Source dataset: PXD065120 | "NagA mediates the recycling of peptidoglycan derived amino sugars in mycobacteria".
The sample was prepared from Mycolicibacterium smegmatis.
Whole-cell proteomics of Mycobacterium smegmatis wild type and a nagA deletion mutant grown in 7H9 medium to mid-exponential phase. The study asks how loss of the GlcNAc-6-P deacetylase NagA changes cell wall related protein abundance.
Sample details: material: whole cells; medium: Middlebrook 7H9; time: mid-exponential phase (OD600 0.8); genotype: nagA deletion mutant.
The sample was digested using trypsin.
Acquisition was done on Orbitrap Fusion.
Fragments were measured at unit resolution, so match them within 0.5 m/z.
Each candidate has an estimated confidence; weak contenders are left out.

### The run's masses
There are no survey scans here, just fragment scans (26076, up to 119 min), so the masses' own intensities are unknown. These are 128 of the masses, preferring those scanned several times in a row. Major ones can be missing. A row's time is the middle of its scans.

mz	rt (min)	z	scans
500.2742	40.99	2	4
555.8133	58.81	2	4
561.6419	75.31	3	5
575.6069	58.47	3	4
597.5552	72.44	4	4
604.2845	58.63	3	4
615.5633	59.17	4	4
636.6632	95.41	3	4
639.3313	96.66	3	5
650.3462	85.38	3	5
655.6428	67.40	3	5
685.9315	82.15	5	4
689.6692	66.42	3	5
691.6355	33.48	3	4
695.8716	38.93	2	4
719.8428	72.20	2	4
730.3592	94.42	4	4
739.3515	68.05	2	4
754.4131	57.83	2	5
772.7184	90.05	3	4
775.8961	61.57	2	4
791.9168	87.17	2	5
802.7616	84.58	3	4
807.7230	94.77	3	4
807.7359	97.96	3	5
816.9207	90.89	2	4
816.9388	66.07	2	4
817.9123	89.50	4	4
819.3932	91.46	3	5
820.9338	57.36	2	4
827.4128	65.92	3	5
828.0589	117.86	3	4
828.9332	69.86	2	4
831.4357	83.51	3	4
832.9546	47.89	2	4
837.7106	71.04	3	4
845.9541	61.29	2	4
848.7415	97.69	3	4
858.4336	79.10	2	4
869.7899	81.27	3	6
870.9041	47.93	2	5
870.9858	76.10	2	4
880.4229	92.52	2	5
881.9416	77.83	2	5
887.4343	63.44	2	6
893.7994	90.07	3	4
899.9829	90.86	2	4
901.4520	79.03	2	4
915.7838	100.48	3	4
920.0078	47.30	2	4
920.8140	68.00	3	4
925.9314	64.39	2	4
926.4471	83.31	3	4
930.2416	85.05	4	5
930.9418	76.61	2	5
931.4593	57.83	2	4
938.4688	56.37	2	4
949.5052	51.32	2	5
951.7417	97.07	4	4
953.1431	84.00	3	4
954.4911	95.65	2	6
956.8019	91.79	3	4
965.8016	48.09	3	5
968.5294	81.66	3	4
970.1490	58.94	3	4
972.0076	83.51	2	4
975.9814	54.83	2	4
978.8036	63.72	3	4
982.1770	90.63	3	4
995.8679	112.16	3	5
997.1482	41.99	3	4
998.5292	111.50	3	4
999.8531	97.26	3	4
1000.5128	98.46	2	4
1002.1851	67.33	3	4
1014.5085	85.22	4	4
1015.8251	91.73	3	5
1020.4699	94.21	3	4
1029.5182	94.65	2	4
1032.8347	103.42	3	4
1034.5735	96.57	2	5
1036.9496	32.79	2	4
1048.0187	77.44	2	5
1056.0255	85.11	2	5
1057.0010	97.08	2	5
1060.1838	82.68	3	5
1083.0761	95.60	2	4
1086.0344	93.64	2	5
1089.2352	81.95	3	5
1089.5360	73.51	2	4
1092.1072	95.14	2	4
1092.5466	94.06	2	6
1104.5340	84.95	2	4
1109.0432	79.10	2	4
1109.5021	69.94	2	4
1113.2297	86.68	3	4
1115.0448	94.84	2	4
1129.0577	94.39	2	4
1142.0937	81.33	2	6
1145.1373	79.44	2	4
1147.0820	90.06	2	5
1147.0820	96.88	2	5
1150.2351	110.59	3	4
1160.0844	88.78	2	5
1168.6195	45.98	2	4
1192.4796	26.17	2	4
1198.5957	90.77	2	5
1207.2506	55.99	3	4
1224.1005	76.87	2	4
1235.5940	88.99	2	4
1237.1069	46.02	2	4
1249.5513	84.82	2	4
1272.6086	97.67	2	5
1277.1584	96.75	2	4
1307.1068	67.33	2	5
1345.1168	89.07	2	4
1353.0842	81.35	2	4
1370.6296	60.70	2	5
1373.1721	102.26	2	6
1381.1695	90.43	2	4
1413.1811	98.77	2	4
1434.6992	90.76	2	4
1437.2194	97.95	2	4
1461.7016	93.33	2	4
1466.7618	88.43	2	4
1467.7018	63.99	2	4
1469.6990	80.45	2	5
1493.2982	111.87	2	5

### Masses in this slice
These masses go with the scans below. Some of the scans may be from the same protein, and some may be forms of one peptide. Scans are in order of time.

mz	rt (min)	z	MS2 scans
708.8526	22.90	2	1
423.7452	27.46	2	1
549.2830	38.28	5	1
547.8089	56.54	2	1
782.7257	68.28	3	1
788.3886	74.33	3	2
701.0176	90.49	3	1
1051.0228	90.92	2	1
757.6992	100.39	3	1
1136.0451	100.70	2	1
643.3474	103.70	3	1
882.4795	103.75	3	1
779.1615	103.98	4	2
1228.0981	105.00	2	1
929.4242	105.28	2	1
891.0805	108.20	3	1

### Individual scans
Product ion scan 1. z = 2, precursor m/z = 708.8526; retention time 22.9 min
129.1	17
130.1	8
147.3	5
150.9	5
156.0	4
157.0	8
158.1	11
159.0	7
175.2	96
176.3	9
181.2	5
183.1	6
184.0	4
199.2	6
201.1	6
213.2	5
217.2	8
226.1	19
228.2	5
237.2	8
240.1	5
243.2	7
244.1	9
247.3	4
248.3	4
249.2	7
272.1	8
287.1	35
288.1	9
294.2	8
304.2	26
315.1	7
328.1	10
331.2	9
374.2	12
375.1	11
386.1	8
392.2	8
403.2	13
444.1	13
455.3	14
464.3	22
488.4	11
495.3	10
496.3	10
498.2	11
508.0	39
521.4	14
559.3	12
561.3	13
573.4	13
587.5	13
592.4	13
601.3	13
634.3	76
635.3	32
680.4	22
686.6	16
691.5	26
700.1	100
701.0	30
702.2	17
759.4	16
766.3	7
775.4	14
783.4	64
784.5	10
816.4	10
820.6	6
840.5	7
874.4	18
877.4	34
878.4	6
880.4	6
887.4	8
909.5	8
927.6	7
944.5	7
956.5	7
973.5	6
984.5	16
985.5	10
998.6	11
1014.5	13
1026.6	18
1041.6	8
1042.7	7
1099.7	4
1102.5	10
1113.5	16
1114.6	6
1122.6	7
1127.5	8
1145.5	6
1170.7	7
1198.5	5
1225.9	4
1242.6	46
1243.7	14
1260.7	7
Peaks accounted for:
175.2 y1
272.1 y2-18
287.1 b2-17
304.2 b2
374.2 y3-17
392.2 b7^2
403.2 b3
464.3 b9^2
508.0 y10^2
559.3 y5-18
634.3 y6
635.3 y6 13C
700.1 parent-18^2
783.4 b7
784.5 b7 13C
840.5 b8
877.4 y9
878.4 y9 13C
909.5 b9-18
927.6 b9
1014.5 y10
1026.6 b10
1113.5 y11
1114.6 y11 13C
1127.5 b11
1242.6 b12
1243.7 b12 13C
Best hit: FRVHGADGSVTDR 0.99
From: 1,4-alpha-glucan branching enzyme GlgB (glgB, A0R1Y4)

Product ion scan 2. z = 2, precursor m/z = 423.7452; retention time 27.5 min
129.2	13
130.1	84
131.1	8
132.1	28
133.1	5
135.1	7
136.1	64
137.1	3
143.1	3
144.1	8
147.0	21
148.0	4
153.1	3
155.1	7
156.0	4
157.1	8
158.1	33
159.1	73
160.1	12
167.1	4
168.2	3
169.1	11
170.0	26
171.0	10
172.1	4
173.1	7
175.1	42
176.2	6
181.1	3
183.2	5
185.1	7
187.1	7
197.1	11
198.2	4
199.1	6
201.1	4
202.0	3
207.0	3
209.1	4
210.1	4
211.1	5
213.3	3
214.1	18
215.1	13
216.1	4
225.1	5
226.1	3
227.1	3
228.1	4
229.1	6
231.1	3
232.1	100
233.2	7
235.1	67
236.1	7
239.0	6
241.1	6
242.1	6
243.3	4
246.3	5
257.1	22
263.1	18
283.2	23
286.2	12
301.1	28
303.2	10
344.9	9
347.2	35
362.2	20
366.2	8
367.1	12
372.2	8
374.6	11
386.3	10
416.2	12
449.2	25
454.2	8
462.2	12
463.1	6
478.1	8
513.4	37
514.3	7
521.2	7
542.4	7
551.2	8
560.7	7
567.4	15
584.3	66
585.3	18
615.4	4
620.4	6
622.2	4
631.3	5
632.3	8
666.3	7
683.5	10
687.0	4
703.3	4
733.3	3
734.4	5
Peaks accounted for:
157.1 y1-18
158.1 y1-17
175.1 y1
235.1 a2
257.1 y4^2
263.1 b2
303.2 y2
416.2 y3
513.4 y4
514.3 y4 13C
584.3 y5
585.3 y5 13C
683.5 y6
Best hit: YVAPIQR 0.99
From: Isochorismatase hydrolase (MSMEG_4379, A0R0G6)

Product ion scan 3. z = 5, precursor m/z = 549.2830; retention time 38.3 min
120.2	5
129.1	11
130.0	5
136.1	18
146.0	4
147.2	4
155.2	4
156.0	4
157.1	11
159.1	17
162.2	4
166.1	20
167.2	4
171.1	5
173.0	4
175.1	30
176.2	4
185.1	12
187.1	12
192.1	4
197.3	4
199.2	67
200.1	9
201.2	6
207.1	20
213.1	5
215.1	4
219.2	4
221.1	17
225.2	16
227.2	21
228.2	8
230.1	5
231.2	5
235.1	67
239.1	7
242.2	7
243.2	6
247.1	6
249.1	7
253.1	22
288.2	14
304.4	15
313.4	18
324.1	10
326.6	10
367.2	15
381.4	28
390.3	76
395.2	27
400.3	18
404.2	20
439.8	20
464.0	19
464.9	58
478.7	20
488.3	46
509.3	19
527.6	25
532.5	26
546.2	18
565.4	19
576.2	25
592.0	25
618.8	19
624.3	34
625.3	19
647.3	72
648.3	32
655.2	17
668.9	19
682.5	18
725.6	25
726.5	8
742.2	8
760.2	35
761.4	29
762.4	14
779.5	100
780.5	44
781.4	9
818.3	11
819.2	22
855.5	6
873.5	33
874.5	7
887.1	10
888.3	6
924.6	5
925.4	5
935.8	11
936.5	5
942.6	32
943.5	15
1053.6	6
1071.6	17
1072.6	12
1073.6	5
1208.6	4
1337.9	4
Peaks accounted for:
136.1 Imm-Y
157.1 y1-18
175.1 y1
199.2 a2
227.2 b2
288.2 y2
313.4 y5^2
390.3 y7^2
488.3 y4
624.3 y17^3
647.3 b12^2
668.9 y12^2
682.5 y6
725.6 y13^2
779.5 y7
780.5 y7 13C
818.3 y15^2
855.5 b8-18
873.5 b8
874.5 b8 13C
887.1 y16^2
924.6 y8-18
935.8 y17^2
942.6 y8
943.5 y8 13C
1053.6 y9-18
1071.6 y9
1072.6 y9 13C
1208.6 y10
Best hit: LLAGEHHDPHSVLGAHEYPGHTVIR 0.99
From: 1,4-alpha-glucan branching enzyme GlgB (glgB, A0R1Y4)

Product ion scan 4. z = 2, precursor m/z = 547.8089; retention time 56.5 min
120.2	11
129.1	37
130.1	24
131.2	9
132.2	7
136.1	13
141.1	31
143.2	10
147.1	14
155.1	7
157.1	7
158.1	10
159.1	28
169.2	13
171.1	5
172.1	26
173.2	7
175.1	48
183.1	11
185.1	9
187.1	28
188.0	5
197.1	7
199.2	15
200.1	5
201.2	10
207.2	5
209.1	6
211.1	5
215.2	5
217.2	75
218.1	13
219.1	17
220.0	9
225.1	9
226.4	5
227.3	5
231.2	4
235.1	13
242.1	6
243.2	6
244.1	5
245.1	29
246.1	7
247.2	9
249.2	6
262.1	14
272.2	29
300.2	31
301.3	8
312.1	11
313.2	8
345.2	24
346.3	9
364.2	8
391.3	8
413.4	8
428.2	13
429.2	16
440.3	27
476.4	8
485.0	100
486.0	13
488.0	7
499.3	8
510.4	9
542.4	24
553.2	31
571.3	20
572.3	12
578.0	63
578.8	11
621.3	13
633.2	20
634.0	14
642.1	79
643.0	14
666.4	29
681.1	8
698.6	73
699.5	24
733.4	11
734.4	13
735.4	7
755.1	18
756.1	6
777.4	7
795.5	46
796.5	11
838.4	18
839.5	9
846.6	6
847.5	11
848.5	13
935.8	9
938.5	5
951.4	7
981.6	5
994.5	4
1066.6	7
Peaks accounted for:
157.1 y1-18
158.1 y1-17
159.1 Imm-W
175.1 y1
272.2 a2
300.2 b2
312.1 y2
429.2 b3
440.3 y4
542.4 b4
553.2 y5
666.4 y6
777.4 y7-18
795.5 y7
796.5 y7 13C
981.6 y8
Best hit: LWEILGAHR 0.99
From: 1,4-alpha-glucan branching enzyme GlgB (glgB, A0R1Y4)

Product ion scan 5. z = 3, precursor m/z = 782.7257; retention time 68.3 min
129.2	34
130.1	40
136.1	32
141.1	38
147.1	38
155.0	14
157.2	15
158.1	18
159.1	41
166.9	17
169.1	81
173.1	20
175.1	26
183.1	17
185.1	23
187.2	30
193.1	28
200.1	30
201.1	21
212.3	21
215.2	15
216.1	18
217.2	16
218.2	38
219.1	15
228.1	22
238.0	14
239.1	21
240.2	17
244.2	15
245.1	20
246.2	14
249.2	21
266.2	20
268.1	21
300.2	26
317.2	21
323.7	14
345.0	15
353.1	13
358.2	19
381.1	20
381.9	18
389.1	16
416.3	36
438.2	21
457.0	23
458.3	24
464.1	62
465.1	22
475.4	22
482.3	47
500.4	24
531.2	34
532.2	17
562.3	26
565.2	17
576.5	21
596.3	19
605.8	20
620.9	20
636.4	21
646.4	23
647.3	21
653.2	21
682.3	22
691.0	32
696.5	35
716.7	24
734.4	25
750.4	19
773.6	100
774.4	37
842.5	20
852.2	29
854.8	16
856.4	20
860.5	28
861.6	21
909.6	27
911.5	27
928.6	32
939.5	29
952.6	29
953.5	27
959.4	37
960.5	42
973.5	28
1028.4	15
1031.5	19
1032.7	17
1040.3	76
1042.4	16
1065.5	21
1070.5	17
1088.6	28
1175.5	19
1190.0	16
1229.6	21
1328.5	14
Peaks accounted for:
141.1 a2
158.1 y1-17
159.1 Imm-W
169.1 b2
175.1 y1
268.1 b3
345.0 y3
416.3 y4
531.2 y5
860.5 y8
959.4 y9
1040.3 y18^2
Best hit: APVPFLHHSSWQVDDVDAIGR 0.99
From: 2,3-dihydroxybiphenyl 1,2-dioxygenase (MSMEI_1961, I7FZ89)

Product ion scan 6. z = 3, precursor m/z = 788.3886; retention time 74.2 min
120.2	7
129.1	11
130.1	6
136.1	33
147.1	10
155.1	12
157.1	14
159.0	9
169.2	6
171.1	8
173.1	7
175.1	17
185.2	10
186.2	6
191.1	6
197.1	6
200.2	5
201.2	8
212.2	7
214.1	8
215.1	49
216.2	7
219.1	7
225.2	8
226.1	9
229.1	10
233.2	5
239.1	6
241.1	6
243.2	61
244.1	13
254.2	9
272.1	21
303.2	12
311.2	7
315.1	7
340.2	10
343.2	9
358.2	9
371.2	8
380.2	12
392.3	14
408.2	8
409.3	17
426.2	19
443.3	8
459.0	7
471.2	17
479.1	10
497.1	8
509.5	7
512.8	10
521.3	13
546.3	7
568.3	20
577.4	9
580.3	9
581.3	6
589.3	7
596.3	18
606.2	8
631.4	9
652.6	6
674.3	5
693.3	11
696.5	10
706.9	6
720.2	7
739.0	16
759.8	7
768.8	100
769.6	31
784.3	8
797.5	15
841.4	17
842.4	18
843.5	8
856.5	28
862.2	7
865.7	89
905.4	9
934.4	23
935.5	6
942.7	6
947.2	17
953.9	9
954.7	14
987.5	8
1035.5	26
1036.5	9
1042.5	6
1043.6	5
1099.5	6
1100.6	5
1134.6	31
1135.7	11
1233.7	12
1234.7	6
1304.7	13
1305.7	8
Peaks accounted for:
136.1 Imm-Y
157.1 y1-18
175.1 y1
215.1 a2
225.2 b2-18
243.2 b2
392.3 y3-17
409.3 y3
443.3 a4
471.2 b4
577.4 y17^3 or y5-18
696.5 y6
739.0 y14^2
797.5 y7
856.5 y17-18^2
865.7 y17^2
934.4 y8
935.5 y8 13C
947.2 y18^2
1035.5 y9
1036.5 y9 13C
1134.6 y10
1135.7 y10 13C
1233.7 y11
1234.7 y11 13C
1304.7 y12
1305.7 y12 13C
Best hit: LEIDYPGVGDAVVTHTTADAYR 0.99
From: 1,4-alpha-glucan branching enzyme GlgB (glgB, A0R1Y4)

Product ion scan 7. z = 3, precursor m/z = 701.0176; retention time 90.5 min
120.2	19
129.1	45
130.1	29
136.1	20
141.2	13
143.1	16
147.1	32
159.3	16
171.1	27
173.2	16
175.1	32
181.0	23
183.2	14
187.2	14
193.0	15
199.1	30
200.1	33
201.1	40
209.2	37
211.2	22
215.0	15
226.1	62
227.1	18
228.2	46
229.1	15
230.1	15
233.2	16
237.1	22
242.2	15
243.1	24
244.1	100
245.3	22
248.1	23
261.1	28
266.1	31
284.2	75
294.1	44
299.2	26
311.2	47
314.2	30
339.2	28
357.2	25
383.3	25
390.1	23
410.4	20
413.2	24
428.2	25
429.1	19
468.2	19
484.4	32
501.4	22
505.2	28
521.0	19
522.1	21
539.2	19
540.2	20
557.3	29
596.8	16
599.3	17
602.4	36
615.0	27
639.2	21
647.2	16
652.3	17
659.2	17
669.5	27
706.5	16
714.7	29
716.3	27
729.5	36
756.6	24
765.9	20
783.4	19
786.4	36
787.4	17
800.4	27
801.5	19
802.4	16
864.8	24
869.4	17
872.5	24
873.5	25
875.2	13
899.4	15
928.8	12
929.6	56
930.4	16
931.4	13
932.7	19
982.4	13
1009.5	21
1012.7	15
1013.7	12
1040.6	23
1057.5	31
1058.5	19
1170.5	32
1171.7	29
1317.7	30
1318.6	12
Peaks accounted for:
120.2 Imm-F
129.1 y1-18
147.1 y1
226.1 b2-18
244.1 b2
266.1 y2-18
284.2 y2
339.2 b3-18
357.2 b3
383.3 y3
484.4 y4
540.2 b5-17
557.3 b5
669.5 y6
783.4 y7-17
800.4 y7 or b14-18^2
929.6 y16^2 or y8
1040.6 y9-17
1057.5 y9
1058.5 y9 13C
1170.5 y10
1171.7 y10 13C
1317.7 y11
1318.6 y11 13C
Best hit: ENLEAVQFLQEMNATVHK 0.99
From: 1,4-alpha-glucan branching enzyme GlgB (glgB, A0R1Y4)

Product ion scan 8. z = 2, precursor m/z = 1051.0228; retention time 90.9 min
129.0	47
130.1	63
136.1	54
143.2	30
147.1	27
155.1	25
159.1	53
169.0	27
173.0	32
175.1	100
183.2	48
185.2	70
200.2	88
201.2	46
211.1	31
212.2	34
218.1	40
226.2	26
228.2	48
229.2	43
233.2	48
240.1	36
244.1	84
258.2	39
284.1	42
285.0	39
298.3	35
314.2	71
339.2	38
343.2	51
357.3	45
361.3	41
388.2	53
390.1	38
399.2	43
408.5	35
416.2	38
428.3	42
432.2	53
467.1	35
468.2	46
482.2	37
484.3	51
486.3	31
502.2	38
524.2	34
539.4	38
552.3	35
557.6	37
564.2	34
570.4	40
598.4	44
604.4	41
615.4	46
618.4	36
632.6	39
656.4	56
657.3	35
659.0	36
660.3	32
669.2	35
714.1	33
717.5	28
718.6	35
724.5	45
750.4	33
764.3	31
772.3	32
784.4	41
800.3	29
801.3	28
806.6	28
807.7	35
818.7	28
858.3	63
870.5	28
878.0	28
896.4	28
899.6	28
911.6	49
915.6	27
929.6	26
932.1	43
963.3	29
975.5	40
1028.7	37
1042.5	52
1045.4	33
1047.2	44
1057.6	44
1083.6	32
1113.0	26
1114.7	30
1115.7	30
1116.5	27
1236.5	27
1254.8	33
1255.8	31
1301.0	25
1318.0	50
Same neutral mass as scan 7, in a different charge state and at about the same time. Recurring here: scan 7's b2, b3, y1, y2, y4, y6 and y9.
Peaks accounted for:
147.1 y1
226.2 b2-18
244.1 b2
284.1 y2
357.3 b3
484.3 y4
486.3 b4
656.4 b6
669.2 y6
784.4 b7
800.3 y7
929.6 y8
1042.5 parent-18^2
1057.6 y9
Best hit: ENLEAVQFLQEMNATVHK 0.99
From: 1,4-alpha-glucan branching enzyme GlgB (glgB, A0R1Y4)

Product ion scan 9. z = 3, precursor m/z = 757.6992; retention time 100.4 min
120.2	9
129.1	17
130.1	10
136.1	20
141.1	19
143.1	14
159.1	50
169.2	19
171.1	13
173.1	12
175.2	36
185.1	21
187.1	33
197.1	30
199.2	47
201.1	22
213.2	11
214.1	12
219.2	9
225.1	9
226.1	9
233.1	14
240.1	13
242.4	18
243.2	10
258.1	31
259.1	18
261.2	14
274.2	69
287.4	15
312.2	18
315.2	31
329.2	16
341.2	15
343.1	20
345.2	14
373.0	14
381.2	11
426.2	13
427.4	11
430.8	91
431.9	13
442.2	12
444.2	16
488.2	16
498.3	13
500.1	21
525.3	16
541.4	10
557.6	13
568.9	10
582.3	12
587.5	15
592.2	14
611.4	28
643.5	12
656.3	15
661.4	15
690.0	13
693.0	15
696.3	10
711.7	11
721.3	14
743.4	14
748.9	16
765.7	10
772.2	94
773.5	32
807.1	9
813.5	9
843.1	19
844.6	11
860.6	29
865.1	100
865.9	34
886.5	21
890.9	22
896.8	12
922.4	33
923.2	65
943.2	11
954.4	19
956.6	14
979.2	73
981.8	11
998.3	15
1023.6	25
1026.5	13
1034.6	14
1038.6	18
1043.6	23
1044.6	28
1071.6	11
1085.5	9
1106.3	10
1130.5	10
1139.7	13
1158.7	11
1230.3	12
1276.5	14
Peaks accounted for:
120.2 Imm-F
136.1 Imm-Y
175.2 y1
187.1 b2
274.2 y2
315.2 b3
430.8 y7^2
525.3 b5-18
611.4 y10^2
656.3 y5
693.0 y11^2
743.4 y12^2
772.2 y13^2
860.6 y7
865.1 y14^2
886.5 b15^2
922.4 y15^2
979.2 y16^2
Best hit: GEQLDWGTYVFDFGRPEVR 0.99
From: 1,4-alpha-glucan branching enzyme GlgB (glgB, A0R1Y4)

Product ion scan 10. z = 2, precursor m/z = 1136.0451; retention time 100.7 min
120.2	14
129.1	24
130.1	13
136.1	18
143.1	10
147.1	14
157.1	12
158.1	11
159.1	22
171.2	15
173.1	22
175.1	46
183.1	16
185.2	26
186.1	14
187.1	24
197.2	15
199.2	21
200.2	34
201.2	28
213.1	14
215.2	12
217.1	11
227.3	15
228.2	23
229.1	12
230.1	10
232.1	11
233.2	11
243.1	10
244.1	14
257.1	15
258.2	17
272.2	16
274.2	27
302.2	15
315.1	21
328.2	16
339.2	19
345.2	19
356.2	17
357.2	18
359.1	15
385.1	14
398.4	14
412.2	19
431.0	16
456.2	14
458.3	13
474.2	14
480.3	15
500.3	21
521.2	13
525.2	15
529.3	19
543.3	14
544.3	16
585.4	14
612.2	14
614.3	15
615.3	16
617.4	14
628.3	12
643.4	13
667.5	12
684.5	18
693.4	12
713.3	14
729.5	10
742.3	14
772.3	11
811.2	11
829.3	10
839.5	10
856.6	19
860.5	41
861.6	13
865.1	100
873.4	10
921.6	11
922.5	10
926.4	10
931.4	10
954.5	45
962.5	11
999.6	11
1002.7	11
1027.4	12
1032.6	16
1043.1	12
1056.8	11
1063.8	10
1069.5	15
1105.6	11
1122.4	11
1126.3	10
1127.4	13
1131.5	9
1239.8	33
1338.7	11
The same neutral mass as scan 9, at another charge and at about the same time. The peaks in common include scan 9's b2, b3, y1, y2, y7 and y14^2.
Peaks accounted for:
120.2 Imm-F
136.1 Imm-Y
157.1 y1-18
175.1 y1
187.1 b2
257.1 y2-17
274.2 y2
315.1 b3
500.3 y4
525.2 b5-18
543.3 b5
713.3 y6
860.5 y7
861.6 y7 13C
865.1 y14^2
1043.1 y17^2
1105.6 y9-17
1122.4 y9
1131.5 b10-18
Best hit: GEQLDWGTYVFDFGRPEVR 0.99
From: 1,4-alpha-glucan branching enzyme GlgB (glgB, A0R1Y4)

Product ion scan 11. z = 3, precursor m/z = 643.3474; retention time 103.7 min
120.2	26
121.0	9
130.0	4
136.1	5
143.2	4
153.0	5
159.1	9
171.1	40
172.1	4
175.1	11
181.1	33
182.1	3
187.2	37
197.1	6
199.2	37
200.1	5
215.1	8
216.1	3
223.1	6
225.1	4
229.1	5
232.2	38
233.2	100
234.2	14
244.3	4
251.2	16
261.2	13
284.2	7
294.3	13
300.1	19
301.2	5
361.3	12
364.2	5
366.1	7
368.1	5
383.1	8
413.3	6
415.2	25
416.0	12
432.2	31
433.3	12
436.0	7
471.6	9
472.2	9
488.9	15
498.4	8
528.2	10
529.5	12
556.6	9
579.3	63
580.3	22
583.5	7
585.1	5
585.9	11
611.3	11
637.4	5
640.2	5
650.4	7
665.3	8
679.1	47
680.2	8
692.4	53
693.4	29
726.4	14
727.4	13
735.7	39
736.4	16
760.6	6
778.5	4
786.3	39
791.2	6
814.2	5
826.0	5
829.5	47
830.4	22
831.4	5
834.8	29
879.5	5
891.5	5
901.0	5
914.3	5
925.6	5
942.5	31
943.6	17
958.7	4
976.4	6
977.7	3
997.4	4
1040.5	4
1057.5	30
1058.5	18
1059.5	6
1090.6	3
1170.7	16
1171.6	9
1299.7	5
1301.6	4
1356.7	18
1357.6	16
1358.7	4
Peaks accounted for:
175.1 y1
181.1 y3^2
215.1 y2-17
232.2 y2
233.2 a2
261.2 b2
361.3 y3
415.2 y4-17 or y7^2
432.2 y4
433.3 y4 13C
472.2 y8^2
529.5 y9^2
579.3 y5
580.3 y5 13C
585.9 y10^2
611.3 b6-18
650.4 y11^2
679.1 y12^2
692.4 y6
693.4 y6 13C
726.4 y13-18^2
735.7 y13^2
786.3 y14^2
829.5 y7
830.4 y7 13C
834.8 y15^2
942.5 y8
943.6 y8 13C
1057.5 y9
1058.5 y9 13C
1170.7 y10
1171.6 y10 13C
1299.7 y11
1356.7 y12
1357.6 y12 13C
Best hit: FLPTLGELDLHLFAEGR 0.99
From: 1,4-alpha-glucan branching enzyme GlgB (glgB, A0R1Y4)

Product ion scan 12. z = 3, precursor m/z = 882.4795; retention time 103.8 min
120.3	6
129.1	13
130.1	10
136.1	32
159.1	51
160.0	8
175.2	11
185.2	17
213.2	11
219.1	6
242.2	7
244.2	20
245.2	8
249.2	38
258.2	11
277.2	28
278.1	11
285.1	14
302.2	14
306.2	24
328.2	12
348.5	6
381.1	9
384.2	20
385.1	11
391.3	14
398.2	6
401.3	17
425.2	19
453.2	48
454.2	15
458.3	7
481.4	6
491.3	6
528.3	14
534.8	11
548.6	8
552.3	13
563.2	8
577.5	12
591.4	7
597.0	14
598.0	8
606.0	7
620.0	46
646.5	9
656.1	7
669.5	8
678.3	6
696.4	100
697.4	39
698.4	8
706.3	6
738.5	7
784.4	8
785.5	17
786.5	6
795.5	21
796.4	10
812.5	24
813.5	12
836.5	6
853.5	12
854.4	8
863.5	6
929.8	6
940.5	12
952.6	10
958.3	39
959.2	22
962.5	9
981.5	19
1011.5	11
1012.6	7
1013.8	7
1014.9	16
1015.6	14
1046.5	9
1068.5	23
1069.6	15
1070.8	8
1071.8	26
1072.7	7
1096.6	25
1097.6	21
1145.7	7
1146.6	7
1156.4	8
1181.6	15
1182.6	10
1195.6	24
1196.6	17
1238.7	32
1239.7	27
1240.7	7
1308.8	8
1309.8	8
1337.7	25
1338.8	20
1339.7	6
Peaks accounted for:
129.1 y1-18
136.1 Imm-Y
159.1 Imm-W
244.2 y2
249.2 a2
277.2 b2
391.3 y3
398.2 y7^2
491.3 b4
528.3 y4
534.8 b10^2
591.4 b11^2
620.0 b12^2
669.5 b13^2
678.3 y6-18
696.4 y6
697.4 y6 13C
795.5 y7
796.4 y7 13C
812.5 b7
813.5 b7 13C
853.5 y16^2
940.5 b8
981.5 y8
1011.5 b9
1012.6 b9 13C
1068.5 b10
1069.6 b10 13C
1096.6 y9
1097.6 y9 13C
1181.6 b11
1182.6 b11 13C
1195.6 y10
1196.6 y10 13C
1238.7 b12
1239.7 b12 13C
1308.8 y11
1309.8 y11 13C
1337.7 b13
1338.8 b13 13C
Best hit: YLVDALHQAGIGVIVDWVPAHFPK 0.99
From: 1,4-alpha-glucan branching enzyme GlgB (glgB, A0R1Y4)

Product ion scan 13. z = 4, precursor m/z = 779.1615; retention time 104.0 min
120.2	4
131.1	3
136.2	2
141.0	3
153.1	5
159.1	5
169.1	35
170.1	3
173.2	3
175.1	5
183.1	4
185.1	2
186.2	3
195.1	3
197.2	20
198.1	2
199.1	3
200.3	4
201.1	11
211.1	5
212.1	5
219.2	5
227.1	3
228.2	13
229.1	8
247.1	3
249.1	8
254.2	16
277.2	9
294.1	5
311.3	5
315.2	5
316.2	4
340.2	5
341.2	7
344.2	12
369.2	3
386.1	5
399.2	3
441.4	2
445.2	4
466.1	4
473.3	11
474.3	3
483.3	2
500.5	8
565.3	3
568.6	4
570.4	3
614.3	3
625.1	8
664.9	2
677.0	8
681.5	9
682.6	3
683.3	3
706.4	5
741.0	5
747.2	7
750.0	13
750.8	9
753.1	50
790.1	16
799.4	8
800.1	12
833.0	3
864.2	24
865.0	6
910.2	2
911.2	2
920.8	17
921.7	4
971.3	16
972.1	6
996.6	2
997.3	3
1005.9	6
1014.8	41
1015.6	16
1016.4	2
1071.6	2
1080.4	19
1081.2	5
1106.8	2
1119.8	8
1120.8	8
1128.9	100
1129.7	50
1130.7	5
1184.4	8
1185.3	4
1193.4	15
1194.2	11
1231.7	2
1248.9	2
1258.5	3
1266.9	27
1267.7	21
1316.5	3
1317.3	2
Peaks accounted for:
120.2 Imm-F
131.1 a2
136.2 Imm-Y
141.0 b2-18
175.1 y1
254.2 b3-18
369.2 b4-17
386.1 b4
483.3 b5
565.3 b6-17
625.1 y10^2
677.0 y17^3
681.5 y11^2
706.4 y6
750.0 b14-18^2 or y12^2
753.1 y19^3
799.4 y13^2 or b15-18^2
864.2 y14^2
920.8 y15^2
971.3 y16^2
1014.8 y17^2
1080.4 y18^2
1128.9 y19^2
1193.4 y20^2
1231.7 y10-17
1266.9 y21^2
Best hit: ASLNPVFEPMSTLEVHLLSWRPGLTYR 0.99
From: 1,4-alpha-glucan branching enzyme GlgB (glgB, A0R1Y4)

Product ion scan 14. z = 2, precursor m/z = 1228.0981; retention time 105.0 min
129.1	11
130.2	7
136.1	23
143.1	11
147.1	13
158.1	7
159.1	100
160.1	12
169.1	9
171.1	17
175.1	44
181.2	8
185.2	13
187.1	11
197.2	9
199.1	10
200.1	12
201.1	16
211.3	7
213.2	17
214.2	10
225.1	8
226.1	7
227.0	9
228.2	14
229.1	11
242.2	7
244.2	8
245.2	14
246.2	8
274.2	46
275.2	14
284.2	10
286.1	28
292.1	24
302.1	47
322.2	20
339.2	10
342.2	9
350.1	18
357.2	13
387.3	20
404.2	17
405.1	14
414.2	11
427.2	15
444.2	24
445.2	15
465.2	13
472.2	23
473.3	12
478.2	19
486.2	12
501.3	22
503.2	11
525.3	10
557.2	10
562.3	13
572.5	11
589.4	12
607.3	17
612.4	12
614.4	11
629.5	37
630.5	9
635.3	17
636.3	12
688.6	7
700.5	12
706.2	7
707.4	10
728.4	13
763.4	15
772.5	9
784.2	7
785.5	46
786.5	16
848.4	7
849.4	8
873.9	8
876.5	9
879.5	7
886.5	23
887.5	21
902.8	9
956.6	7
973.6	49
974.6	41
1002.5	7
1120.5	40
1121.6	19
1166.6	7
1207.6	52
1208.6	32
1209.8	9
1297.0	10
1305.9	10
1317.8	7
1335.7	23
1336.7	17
Peaks accounted for:
136.1 Imm-Y
143.1 a2
158.1 y1-17
159.1 Imm-W
171.1 b2
175.1 y1
274.2 y2
286.1 b3
387.3 y3
444.2 a4
472.2 b4
501.3 y4
607.3 a5
612.4 y5-17
629.5 y5
630.5 y5 13C
635.3 b5
728.4 y6
763.4 b6
785.5 y7
786.5 y7 13C
848.4 a7
876.5 b7
886.5 y8
956.6 y9-17
973.6 y9
1120.5 y10 or b9
1207.6 y11
1208.6 y11 13C
1317.8 y12-18
1335.7 y12
1336.7 y12 13C
Best hit: GLDWYQLDEQSFSTGVQNLVR 0.99
From: 1,4-alpha-glucan branching enzyme GlgB (glgB, A0R1Y4)

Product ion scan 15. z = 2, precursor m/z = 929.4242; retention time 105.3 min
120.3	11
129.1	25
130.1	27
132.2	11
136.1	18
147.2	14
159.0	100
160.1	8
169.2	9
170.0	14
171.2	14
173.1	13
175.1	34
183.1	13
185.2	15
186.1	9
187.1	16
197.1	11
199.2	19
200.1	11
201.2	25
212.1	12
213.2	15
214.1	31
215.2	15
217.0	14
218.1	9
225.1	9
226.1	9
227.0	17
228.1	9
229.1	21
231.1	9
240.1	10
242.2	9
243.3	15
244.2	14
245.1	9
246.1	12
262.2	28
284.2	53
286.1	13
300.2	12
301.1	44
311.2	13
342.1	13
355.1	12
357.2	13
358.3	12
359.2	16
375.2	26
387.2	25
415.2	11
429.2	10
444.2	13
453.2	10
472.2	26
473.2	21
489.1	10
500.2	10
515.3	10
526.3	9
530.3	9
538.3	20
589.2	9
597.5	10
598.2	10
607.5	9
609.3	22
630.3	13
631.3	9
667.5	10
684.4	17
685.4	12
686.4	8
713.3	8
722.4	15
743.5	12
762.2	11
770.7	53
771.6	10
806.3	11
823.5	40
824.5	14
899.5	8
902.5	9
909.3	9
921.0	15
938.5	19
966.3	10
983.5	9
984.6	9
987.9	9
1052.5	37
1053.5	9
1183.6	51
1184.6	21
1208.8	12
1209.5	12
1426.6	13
Peaks accounted for:
136.1 Imm-Y
175.1 y1
262.2 y2
284.2 b2-17
301.1 b2
357.2 y3-18
375.2 y3
415.2 b3-17
472.2 b4-17
489.1 b4
538.3 y4
609.3 y5
722.4 y6
806.3 b6
823.5 y7
824.5 y7 13C
938.5 y8
1052.5 y9
1053.5 y9 13C
1183.6 y10
1184.6 y10 13C
1426.6 y12
Best hit: WNMGWMNDTLAYISR 0.99
From: 1,4-alpha-glucan branching enzyme GlgB (glgB, A0R1Y4)

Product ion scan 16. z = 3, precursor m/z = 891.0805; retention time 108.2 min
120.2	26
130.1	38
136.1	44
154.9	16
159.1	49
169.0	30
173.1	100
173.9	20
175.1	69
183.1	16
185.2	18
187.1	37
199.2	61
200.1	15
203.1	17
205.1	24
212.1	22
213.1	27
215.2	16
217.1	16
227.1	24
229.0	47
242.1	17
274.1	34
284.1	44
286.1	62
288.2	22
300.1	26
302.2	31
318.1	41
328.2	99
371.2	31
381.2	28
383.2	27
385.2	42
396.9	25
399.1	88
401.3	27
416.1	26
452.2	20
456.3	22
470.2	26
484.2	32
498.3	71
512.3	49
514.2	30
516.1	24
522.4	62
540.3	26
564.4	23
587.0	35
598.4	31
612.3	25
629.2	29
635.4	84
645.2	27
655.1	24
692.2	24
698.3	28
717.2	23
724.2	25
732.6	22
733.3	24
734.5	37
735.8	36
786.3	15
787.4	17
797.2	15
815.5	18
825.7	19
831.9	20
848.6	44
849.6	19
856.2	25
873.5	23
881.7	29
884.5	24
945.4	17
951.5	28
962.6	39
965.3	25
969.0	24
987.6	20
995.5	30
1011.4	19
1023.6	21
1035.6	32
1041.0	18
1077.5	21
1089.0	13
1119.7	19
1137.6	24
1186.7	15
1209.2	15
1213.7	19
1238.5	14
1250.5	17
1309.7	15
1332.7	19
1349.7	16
Peaks accounted for:
120.2 Imm-F
136.1 Imm-Y
159.1 Imm-W
175.1 y1
217.1 b2
286.1 b3-18
288.2 y2
383.2 b4-18
401.3 b4
512.3 b5-18 or b9^2
522.4 y4
635.4 y5
734.5 y6
848.6 y7
849.6 y7 13C
962.6 y8
1023.6 b9
1332.7 y12-17
1349.7 y12
Best hit: DTSPEGYSWIDANDSANNVLSFLR 0.99
From: 1,4-alpha-glucan branching enzyme GlgB (glgB, A0R1Y4)

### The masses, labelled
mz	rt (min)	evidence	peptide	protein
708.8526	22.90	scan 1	FRVHGADGSVTDR	glgB
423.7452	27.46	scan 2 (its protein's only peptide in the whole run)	YVAPIQR	Isochorismatase hydrolase (A0R0G6) (rests on one peptide)
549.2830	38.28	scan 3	LLAGEHHDPHSVLGAHEYPGHTVIR	glgB
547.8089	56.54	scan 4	LWEILGAHR	glgB
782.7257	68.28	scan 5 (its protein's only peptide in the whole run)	APVPFLHHSSWQVDDVDAIGR	2,3-dihydroxybiphenyl 1,2-dioxygenase (I7FZ89) (rests on one peptide)
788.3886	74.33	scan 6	LEIDYPGVGDAVVTHTTADAYR	glgB
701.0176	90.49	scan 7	ENLEAVQFLQEMNATVHK	glgB
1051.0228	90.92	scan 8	ENLEAVQFLQEMNATVHK	glgB
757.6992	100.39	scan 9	GEQLDWGTYVFDFGRPEVR	glgB
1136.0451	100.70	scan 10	GEQLDWGTYVFDFGRPEVR	glgB
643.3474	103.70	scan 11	FLPTLGELDLHLFAEGR	glgB
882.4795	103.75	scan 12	YLVDALHQAGIGVIVDWVPAHFPK	glgB
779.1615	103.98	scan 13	ASLNPVFEPMSTLEVHLLSWRPGLTYR	glgB
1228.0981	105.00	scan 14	GLDWYQLDEQSFSTGVQNLVR	glgB
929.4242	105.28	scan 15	WNMGWMNDTLAYISR	glgB
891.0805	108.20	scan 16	DTSPEGYSWIDANDSANNVLSFLR	glgB

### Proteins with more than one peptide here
- Scans 1, 3, 4, 6, 7, 8, 9, 10, 11, 12, 13, 14, 15 and 16: 12 peptides of 1,4-alpha-glucan branching enzyme GlgB (glgB, A0R1Y4). These scans cover residues 23-47, 89-127, 131-139, 204-216, 251-277, 331-354, 376-394, 442-459, 492-506, 594-614 and 630-653 of its 736 residues.